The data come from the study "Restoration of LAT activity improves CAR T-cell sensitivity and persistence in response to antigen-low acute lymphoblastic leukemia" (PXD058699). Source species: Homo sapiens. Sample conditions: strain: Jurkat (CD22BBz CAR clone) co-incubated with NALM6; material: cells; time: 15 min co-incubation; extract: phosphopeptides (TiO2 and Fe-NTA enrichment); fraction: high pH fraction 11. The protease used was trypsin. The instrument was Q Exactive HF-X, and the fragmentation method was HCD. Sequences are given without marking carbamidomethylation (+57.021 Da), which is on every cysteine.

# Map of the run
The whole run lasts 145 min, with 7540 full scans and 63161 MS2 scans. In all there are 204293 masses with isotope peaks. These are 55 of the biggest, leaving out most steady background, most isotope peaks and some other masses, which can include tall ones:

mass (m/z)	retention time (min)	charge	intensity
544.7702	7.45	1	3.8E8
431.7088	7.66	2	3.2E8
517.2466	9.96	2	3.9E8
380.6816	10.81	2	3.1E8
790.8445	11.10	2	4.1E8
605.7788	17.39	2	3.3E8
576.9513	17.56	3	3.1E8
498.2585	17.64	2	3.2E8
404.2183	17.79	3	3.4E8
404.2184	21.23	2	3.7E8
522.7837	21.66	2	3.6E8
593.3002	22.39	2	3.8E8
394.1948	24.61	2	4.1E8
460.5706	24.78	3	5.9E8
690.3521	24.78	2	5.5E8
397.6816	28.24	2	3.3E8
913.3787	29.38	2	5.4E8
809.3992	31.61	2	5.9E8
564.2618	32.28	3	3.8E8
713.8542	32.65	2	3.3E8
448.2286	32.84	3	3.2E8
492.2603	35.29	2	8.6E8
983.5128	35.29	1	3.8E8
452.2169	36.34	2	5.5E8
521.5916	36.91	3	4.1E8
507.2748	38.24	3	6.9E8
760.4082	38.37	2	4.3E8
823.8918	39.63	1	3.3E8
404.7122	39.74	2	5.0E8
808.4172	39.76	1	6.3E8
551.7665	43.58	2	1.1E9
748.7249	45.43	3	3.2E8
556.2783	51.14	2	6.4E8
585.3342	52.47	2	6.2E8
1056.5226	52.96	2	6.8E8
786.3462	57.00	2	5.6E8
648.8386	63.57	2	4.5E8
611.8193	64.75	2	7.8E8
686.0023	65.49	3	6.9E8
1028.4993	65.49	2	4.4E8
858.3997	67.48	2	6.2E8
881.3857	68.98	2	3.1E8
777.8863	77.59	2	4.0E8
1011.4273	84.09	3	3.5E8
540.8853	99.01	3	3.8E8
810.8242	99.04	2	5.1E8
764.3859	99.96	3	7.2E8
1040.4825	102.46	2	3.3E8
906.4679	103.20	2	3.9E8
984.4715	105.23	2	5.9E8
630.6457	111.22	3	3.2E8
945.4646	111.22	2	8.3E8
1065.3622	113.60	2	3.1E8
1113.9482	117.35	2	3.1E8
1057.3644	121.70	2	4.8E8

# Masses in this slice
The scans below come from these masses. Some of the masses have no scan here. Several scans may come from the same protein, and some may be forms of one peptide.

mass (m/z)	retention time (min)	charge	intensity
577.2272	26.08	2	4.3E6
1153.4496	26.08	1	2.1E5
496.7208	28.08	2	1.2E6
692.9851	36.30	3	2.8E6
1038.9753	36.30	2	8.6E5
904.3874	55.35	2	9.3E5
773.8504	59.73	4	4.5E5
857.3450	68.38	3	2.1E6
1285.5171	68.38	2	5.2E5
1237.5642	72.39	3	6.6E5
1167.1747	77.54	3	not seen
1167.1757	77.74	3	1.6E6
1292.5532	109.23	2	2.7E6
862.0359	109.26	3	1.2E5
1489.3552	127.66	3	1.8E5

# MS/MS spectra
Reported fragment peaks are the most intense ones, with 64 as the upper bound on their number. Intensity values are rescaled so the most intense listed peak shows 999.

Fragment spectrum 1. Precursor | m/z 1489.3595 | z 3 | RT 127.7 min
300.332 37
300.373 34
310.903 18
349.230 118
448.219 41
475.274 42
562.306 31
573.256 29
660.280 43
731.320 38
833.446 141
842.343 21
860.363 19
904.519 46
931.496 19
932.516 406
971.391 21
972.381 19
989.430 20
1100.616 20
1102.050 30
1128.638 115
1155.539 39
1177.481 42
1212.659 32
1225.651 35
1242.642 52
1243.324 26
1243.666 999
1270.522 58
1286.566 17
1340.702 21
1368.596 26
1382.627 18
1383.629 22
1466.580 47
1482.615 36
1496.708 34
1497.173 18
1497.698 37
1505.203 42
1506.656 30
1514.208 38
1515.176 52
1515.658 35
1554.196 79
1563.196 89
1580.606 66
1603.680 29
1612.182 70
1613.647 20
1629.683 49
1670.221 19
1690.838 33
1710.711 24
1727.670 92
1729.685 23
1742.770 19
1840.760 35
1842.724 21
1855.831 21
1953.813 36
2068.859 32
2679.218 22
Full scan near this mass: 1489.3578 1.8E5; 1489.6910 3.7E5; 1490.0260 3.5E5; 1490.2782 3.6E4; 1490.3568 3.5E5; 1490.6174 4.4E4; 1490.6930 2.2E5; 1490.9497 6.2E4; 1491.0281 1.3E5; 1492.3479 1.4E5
Assigned peaks:
mz,ion
349.230,y3+ +PAR[Label:13C(6)]
573.256,y5+ +GS[Phospho]
660.280,y6+ +S
731.320,y7+ +A
860.363,y8+ +E
1177.481,y11+ +STE
1466.580,y13+ +CE
1580.606,y14+ +N
1727.670,y15+ +F
1840.760,y16+ +L
1953.813,y17+ +L
2068.859,y18+ +D
1612.182,y29++
833.446,b7+
932.516,b8+ +V
1128.638,b10+ +PV
1243.666,b11+ +D
1340.702,b12+ +P
475.274,y5-H3PO4+
562.306,y6-H3PO4+
842.343,y8-H2O+
971.391,y9-H2O+
972.381,y9-NH3+
1368.596,y13-H3PO4+
1482.615,y14-H3PO4+
1629.683,y15-H3PO4+
1742.770,y16-H3PO4+
1563.196,y29-H3PO4++
1603.680,y29-NH3++
1710.711,y31-NH3++
1225.651,b11-H2O+
904.519,a8+
Best hit: R[Label:13C(6)]GLEELEVPVDPPPSS[Phospho]PAQEALDLLFNCESTEEASGS[Phospho]PAR[Label:13C(6)]
Confidence: 70%
Lower-ranked matches: R[Label:13C(6)]GLEELEVPVDPPPS[Phospho]SPAQEALDLLFNCESTEEASGS[Phospho]PAR[Label:13C(6)], 20%
Positional isomers that this scan does not fully resolve.
From: Sorting nexin-15 (SNX15, Q9NRS6)

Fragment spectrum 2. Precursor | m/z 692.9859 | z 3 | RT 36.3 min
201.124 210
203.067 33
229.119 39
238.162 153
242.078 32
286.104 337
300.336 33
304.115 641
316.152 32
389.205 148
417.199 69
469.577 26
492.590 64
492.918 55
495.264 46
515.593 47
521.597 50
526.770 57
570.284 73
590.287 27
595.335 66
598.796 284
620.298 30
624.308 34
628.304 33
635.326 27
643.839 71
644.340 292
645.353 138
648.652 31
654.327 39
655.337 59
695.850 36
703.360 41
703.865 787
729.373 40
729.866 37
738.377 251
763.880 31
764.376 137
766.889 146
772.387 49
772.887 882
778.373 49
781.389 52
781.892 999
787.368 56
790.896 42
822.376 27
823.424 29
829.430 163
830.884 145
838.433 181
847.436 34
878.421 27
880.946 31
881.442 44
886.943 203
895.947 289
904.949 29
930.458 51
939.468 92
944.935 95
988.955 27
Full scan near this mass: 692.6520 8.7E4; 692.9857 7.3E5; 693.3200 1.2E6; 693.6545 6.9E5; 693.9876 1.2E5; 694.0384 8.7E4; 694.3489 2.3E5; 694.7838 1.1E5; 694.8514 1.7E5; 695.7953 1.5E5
Assigned peaks:
mz,ion
238.162,y2+ +GR[Label:13C(6)]
495.264,y4+ +QE
624.308,y5+ +E
526.770,y8++ +HR[Label:13C(6)]E
570.284,y9++ +S
598.796,y10++ +G
655.337,y11++ +I
703.865,y12++ +P
787.368,y13++ +S[Phospho]
830.884,y14++ +S
944.935,y16++ +DI
304.115,b3+ +TSD
417.199,b4+ +I
590.287,y10-NH3++
738.377,y13-H3PO4++
781.892,y14-H3PO4++
838.433,y15-H3PO4++
878.421,y15-H2O++
895.947,y16-H3PO4++
939.468,y17-H3PO4++
286.104,b3-H2O+
389.205,a4+
201.124,internal-IS
203.067,internal-SD
229.119,internal-DI
316.152,internal-SDI
Best hit: TSDISS[Phospho]PIGSHR[Label:13C(6)]EEQEGR[Label:13C(6)]
Confidence: 99%
Lower-ranked matches: none close
From: Zinc finger protein Rlf (RLF, Q13129)

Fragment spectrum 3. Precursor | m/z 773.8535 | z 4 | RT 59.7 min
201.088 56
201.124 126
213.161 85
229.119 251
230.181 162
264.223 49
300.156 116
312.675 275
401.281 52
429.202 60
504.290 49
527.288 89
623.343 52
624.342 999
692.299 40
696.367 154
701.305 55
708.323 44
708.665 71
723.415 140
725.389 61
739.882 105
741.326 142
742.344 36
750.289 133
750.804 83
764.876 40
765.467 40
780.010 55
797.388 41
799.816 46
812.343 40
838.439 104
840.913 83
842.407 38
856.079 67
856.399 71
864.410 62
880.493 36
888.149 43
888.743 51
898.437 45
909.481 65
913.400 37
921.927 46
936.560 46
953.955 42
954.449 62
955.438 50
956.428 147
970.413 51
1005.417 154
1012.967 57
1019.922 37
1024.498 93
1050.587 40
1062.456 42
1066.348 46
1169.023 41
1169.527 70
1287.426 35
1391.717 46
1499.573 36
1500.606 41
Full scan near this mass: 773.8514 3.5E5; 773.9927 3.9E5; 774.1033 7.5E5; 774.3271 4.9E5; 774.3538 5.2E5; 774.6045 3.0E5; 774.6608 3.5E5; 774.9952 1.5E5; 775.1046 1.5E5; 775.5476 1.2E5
Assigned peaks:
mz,ion
264.223,y2+ +IK[Label:2H(4)]
401.281,y3+ +H
765.467,y6+ +HNI
880.493,y7+ +D
1050.587,y9+ +GL
1391.717,y12+ +PDE
696.367,y12++
739.882,y13++ +S
797.388,y14++ +D
840.913,y15++ +S
812.343,y21+++
888.743,y23+++ +PK[Label:2H(4)]
955.438,y25+++ +AE
229.119,b2+ +LD
300.156,b3+ +A
429.202,b4+ +E
1169.023,y21-H3PO4++
898.437,b8-NH3+
201.124,a2+
1169.527,y21-H3PO4++ isotope
Best hit: LDAEPK[Label:2H(4)]PCS[Phospho]DTNSDSPDEGLDHNIHIK[Label:2H(4)]
Confidence: 65%
Lower-ranked matches: LDAEPK[Label:2H(4)]PCSDT[Phospho]NSDSPDEGLDHNIHIK[Label:2H(4)], 30%; LDAEPK[Label:2H(4)]PCSDTNS[Phospho]DSPDEGLDHNIHIK[Label:2H(4)], 5%
Positional isomers that this scan does not fully resolve.
From: Zinc finger protein Rlf (RLF, Q13129)

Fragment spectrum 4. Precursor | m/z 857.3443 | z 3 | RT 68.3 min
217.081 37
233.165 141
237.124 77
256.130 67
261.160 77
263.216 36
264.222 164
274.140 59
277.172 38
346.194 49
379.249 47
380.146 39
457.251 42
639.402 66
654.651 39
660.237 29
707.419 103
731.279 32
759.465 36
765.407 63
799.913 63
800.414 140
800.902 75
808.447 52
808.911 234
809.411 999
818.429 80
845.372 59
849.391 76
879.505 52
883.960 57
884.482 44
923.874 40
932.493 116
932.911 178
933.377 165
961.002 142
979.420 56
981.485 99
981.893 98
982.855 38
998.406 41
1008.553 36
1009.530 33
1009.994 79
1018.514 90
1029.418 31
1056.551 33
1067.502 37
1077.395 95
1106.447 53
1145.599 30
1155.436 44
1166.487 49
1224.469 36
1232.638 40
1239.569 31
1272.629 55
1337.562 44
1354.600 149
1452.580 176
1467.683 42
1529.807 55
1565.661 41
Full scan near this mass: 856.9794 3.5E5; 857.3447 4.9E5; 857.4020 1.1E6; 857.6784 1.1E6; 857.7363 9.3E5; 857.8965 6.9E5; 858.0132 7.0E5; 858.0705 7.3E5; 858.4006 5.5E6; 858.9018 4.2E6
Assigned peaks:
mz,ion
457.251,y3+ +FER[Label:13C(6)]
845.372,y7+
1155.436,y20++
261.160,b2+ +IF
1029.418,y9-H3PO4+
1166.487,y10-H3PO4+
998.406,y18-H3PO4++
1106.447,y20-H3PO4++
233.165,a2+
Best hit: IFSEMPEGESAQHS[Phospho]DGESDFER[Label:13C(6)]
Confidence: 85%
Lower-ranked matches: none close
From: Zinc finger and SCAN domain-containing protein 2 (ZSCAN2, Q7Z7L9)

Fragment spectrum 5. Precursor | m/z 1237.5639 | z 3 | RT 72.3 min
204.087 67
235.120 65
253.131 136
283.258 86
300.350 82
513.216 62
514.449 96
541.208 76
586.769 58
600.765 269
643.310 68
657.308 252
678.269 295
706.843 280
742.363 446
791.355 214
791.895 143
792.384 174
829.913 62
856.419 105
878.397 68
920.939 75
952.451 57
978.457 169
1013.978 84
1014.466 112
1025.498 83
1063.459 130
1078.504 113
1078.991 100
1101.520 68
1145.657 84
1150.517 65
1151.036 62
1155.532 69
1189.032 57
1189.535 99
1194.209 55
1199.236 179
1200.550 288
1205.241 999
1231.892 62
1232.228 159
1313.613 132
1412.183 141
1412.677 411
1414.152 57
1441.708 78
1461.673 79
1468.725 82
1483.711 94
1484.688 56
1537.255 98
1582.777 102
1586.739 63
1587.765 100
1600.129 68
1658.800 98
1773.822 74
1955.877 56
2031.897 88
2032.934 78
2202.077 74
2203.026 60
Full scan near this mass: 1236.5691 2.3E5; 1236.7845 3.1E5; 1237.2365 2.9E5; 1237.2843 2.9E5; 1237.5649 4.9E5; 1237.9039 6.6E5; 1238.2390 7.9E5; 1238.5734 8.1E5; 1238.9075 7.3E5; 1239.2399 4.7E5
Assigned peaks: no ion series assigned
Best hit: no confident match

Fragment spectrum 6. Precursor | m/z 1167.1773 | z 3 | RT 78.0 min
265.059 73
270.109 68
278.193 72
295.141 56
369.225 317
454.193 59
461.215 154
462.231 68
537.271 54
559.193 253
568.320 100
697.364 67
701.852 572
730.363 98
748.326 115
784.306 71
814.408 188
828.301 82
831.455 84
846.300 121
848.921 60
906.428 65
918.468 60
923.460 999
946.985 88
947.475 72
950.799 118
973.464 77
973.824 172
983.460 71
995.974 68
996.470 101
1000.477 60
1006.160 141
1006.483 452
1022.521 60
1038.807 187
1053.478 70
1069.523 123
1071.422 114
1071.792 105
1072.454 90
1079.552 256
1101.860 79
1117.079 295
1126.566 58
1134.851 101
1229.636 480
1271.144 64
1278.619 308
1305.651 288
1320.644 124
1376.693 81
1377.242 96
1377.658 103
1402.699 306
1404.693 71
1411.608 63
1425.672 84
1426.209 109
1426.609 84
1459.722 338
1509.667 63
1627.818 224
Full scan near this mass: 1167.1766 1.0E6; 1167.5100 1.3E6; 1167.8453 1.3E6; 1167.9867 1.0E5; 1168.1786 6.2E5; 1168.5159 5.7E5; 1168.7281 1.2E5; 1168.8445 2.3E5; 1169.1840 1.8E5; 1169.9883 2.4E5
Assigned peaks:
mz,ion
369.225,y3+ +PPR
568.320,y5+ +AQ
697.364,y6+ +E
923.460,y8+ +PE
462.231,y8++
1022.521,y9+ +V
1079.552,y10+ +G
1305.651,y12+ +PE
1402.699,y13+ +P
701.852,y13++
1459.722,y14+ +G
730.363,y14++
1627.818,y16+ +PA
814.408,y16++
995.974,y19++ +PVS[Phospho]
1278.619,y24++
906.428,y8-NH3+
848.921,y17-H3PO4++
946.985,y19-H3PO4++
1117.079,y22-H3PO4++
1229.636,y24-H3PO4++
1425.672,y28-H3PO4++
270.109,b3-H2O+
454.193,b5-H3PO4+
846.300,b9-H3PO4+
1071.422,b11-H3PO4+
1411.608,b14-H3PO4+
265.059,internal-PS[Phospho]
996.470,y19++ isotope
Best hit: GTEPS[Phospho]PGGT[Phospho]PQPSRPVS[Phospho]PAGPPEGVPEEAQPPR
Confidence: 75%
Lower-ranked matches: GT[Phospho]EPSPGGT[Phospho]PQPSRPVS[Phospho]PAGPPEGVPEEAQPPR, 10%
Positional isomers that this scan does not fully resolve.
From: B-cell CLL/lymphoma 7 protein family member C (BCL7C, Q8WUZ0)

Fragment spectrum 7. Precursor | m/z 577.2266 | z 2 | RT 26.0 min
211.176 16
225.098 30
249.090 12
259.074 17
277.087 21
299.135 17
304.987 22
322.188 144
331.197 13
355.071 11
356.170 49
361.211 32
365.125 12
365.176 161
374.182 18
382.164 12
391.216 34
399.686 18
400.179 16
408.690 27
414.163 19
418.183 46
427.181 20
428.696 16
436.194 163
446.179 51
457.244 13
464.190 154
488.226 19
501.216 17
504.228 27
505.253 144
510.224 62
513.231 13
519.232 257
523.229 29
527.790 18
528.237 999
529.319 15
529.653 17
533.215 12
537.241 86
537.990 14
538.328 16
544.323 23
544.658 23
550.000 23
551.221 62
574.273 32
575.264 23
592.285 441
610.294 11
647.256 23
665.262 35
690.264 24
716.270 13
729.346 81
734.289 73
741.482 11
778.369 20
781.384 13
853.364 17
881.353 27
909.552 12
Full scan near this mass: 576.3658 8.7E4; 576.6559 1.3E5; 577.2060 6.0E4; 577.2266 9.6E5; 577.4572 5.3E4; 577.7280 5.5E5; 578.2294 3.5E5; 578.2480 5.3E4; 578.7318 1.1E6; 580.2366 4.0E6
Assigned peaks:
mz,ion
322.188,y2+ +FR
690.264,y5+ +SNS[Phospho]
414.163,y6++ +H
464.190,b5+
551.221,b6+ +S
665.262,b7+ +N
391.216,y3-H3PO4+
505.253,y4-H3PO4+
592.285,y5-H3PO4+
729.346,y6-H3PO4+
365.176,y6-H3PO4++
408.690,y7-H3PO4++
446.179,b5-H2O+
533.215,b6-H2O+
647.256,b7-H2O+
734.289,b8-H3PO4+
881.353,b9-H3PO4+
436.194,a5+
523.229,a6+
528.237,prec-H3PO4++
225.098,internal-SH
Best hit: [Gln->pyro-Glu]-QAGSHSNS[Phospho]FR
Confidence: 99%
Lower-ranked matches: none close
From: Receptor-type tyrosine-protein phosphatase alpha (PTPRA, P18433)

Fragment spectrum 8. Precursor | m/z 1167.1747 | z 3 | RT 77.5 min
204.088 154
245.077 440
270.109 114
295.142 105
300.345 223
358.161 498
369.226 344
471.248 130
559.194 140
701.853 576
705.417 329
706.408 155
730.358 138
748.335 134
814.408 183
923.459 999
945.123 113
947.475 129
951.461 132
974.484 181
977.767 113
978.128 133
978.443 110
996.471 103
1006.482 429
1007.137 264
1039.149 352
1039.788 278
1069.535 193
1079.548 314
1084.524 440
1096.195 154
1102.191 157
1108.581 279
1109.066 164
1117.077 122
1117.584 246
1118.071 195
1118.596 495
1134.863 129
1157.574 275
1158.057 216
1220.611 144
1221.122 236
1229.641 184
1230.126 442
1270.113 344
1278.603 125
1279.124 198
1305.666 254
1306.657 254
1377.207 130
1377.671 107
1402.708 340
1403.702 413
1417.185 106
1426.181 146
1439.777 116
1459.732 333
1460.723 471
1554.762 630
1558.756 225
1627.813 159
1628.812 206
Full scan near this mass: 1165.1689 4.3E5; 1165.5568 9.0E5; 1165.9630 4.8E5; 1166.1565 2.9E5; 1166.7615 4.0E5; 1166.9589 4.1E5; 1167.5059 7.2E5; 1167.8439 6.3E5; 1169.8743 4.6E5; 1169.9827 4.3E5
Assigned peaks:
mz,ion
369.226,y3+ +PPR
923.459,y8+
1079.548,y10+ +GV
1305.666,y12+ +PE
1402.708,y13+ +P
701.853,y13++
1459.732,y14+ +G
730.358,y14++
1627.813,y16+ +PA
814.408,y16++
1278.603,y24++
1117.077,y22-H3PO4++
1229.641,y24-H3PO4++
1270.113,y24-NH3++
270.109,b3-H2O+
1117.584,y22-H3PO4++ isotope
1403.702,y13+ isotope
1460.723,y14+ isotope
1628.812,y16+ isotope
Best hit: GTEPS[Phospho]PGGT[Phospho]PQPSRPVS[Phospho]PAGPPEGVPEEAQPPR
Confidence: 50%
Lower-ranked matches: GT[Phospho]EPS[Phospho]PGGTPQPSRPVS[Phospho]PAGPPEGVPEEAQPPR, 15%; GTEPS[Phospho]PGGT[Phospho]PQPS[Phospho]RPVSPAGPPEGVPEEAQPPR, 15%
Positional isomers that this scan does not fully resolve.
From: B-cell CLL/lymphoma 7 protein family member C (BCL7C, Q8WUZ0), if the peptide is right

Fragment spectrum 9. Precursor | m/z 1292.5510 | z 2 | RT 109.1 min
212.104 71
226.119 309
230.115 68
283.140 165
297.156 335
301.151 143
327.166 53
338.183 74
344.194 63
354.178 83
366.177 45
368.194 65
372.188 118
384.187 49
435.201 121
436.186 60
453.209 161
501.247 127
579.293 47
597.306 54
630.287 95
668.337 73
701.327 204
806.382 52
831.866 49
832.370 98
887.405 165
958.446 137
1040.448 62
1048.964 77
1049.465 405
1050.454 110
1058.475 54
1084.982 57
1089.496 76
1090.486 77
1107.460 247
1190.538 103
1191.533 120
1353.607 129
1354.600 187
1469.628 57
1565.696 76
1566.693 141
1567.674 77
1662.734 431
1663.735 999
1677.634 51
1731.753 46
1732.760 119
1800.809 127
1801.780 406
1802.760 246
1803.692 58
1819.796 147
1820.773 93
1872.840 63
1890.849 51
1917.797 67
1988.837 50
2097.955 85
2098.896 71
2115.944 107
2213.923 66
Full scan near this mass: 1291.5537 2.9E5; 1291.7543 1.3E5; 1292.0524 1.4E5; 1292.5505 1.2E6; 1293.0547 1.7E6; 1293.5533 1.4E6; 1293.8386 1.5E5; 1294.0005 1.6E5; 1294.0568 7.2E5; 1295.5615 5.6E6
Assigned peaks:
mz,ion
338.183,y2+ +YR
501.247,y3+ +Y
630.287,y4+ +E
701.327,y5+ +A
887.405,y6+ +W
958.446,y7+ +A
1089.496,y8+ +M
1190.538,y9+ +T
1353.607,y10+ +Y
1565.696,y12+ +PD
1662.734,y13+ +P
831.866,y13++
230.115,b3+ +AAS
301.151,b4+ +A
372.188,b5+ +A
597.306,b7+ +PQ
668.337,b8+ +A
1731.753,y14-H3PO4+
212.104,b3-H2O+
283.140,b4-H2O+
354.178,b5-H2O+
579.293,b7-H2O+
344.194,a5+
297.156,internal-APQ
327.166,internal-SAAP
368.194,internal-AAPQ
384.187,internal-PQAS
1191.533,y9+ isotope
1354.600,y10+ isotope
1566.693,y12+ isotope
Best hit: AASAAPQASS[Phospho]PPDYTMAWAEYYR
Confidence: 95%
Lower-ranked matches: AASAAPQAS[Phospho]SPPDYTMAWAEYYR, 5%
Positional isomers that this scan does not fully resolve.
From: Far upstream element-binding protein 3 (FUBP3, Q96I24)

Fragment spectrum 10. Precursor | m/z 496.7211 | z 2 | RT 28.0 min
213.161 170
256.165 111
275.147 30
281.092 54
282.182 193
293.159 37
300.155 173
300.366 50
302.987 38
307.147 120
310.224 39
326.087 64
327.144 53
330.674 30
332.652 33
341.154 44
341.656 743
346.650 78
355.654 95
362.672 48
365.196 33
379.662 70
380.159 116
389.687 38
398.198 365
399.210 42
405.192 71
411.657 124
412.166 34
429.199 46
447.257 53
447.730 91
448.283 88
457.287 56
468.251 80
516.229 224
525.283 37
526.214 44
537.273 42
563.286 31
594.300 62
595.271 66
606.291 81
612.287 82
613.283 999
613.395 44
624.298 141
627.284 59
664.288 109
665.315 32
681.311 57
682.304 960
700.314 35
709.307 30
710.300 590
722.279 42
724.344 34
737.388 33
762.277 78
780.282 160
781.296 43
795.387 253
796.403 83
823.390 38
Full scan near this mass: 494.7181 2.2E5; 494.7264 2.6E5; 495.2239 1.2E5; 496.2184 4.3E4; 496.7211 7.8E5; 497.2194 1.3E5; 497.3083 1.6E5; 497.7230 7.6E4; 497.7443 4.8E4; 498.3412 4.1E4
Assigned peaks:
mz,ion
613.283,y5+
307.147,y5++
780.282,y6+ +S[Phospho]
213.161,b2+ +VL
380.159,b3+ +S[Phospho]
595.271,y5-H2O+
682.304,y6-H3PO4+
762.277,y6-H2O+
341.656,y6-H3PO4++
795.387,y7-H3PO4+
282.182,b3-H3PO4+
447.730,prec-H3PO4++
281.092,internal-LS[Phospho]
Best hit: VLS[Phospho]SQGCR[Label:13C(6)]
Confidence: 98%
Lower-ranked matches: none close
From: Potassium-transporting ATPase alpha chain 2 (ATP12A, P54707)

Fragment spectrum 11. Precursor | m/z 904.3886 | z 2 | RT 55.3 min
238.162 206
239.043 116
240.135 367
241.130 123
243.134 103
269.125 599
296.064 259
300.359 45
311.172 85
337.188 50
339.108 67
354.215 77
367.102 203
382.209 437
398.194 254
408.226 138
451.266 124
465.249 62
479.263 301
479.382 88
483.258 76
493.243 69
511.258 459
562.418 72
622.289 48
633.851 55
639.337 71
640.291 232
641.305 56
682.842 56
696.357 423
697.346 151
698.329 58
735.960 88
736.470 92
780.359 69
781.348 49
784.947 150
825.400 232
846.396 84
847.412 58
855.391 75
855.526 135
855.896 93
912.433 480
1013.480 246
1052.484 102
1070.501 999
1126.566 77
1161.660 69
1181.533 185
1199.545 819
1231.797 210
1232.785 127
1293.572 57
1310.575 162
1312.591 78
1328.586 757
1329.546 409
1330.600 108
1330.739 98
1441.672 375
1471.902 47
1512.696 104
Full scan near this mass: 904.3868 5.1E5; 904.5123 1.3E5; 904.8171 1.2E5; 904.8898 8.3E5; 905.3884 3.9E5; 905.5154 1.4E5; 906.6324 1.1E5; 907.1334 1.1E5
Assigned peaks:
mz,ion
238.162,y2+ +GR[Label:13C(6)]
398.194,y3+ +C
639.337,y5+ +QL
696.357,y6+ +G
825.400,y7+ +E
912.433,y8+ +S
1013.480,y9+ +T
1070.501,y10+ +G
1199.545,y11+ +E
1328.586,y12+ +E
1441.672,y13+ +L
1512.696,y14+ +A
239.043,b2+ +S[Phospho]A
296.064,b3+ +G
367.102,b4+ +A
1052.484,y10-H2O+
1181.533,y11-H2O+
1310.575,y12-H2O+
269.125,b4-H3PO4+
382.209,b5-H3PO4+
511.258,b6-H3PO4+
640.291,b7-H3PO4+
339.108,a4+
855.391,prec-H3PO4++
243.134,internal-LE
855.896,prec-H3PO4++ isotope
Best hit: S[Phospho]AGALEEGTSEGQLCGR[Label:13C(6)]
Confidence: 99%
Lower-ranked matches: none close
From: Armadillo repeat-containing protein 10 (ARMC10, Q8N2F6)

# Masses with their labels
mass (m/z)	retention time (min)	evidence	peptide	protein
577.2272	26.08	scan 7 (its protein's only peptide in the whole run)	[Gln->pyro-Glu]-QAGSHSNS[Phospho]FR	PTPRA (rests on one peptide)
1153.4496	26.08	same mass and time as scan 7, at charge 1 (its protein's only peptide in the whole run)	[Gln->pyro-Glu]-QAGSHSNS[Phospho]FR	PTPRA (rests on one peptide)
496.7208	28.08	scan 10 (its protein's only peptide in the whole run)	VLS[Phospho]SQGCR[Label:13C(6)]	ATP12A (rests on one peptide)
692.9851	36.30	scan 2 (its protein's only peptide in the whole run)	TSDISS[Phospho]PIGSHR[Label:13C(6)]EEQEGR[Label:13C(6)]	RLF (rests on one peptide)
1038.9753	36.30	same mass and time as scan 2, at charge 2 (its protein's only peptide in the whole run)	TSDISS[Phospho]PIGSHR[Label:13C(6)]EEQEGR[Label:13C(6)]	RLF (rests on one peptide)
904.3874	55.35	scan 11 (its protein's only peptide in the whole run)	S[Phospho]AGALEEGTSEGQLCGR[Label:13C(6)]	ARMC10 (rests on one peptide)
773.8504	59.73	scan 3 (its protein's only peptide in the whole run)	LDAEPK[Label:2H(4)]PCS[Phospho]DTNSDSPDEGLDHNIHIK[Label:2H(4)] (site uncertain)	RLF (rests on one peptide)
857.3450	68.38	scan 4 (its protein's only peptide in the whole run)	IFSEMPEGESAQHS[Phospho]DGESDFER[Label:13C(6)]	ZSCAN2 (rests on one peptide)
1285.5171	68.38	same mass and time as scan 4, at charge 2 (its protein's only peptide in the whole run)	IFSEMPEGESAQHS[Phospho]DGESDFER[Label:13C(6)]	ZSCAN2 (rests on one peptide)
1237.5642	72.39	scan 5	no label	-
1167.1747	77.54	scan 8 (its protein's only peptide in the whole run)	GTEPS[Phospho]PGGT[Phospho]PQPSRPVS[Phospho]PAGPPEGVPEEAQPPR (only a guess)	BCL7C, if the peptide is right (rests on one peptide)
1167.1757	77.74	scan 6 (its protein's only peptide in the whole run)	GTEPS[Phospho]PGGT[Phospho]PQPSRPVS[Phospho]PAGPPEGVPEEAQPPR (site uncertain)	BCL7C (rests on one peptide)
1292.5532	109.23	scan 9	AASAAPQASS[Phospho]PPDYTMAWAEYYR (site uncertain)	FUBP3
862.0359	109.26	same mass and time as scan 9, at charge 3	AASAAPQASS[Phospho]PPDYTMAWAEYYR (site uncertain)	FUBP3
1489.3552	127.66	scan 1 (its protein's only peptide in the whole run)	R[Label:13C(6)]GLEELEVPVDPPPSS[Phospho]PAQEALDLLFNCESTEEASGS[Phospho]PAR[Label:13C(6)] (site uncertain)	SNX15 (rests on one peptide)

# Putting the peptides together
- Scans 2 and 3: 2 peptides of Zinc finger protein Rlf (RLF, Q13129). These scans cover residues 1008-1034 and 1268-1285 of its 1914 residues.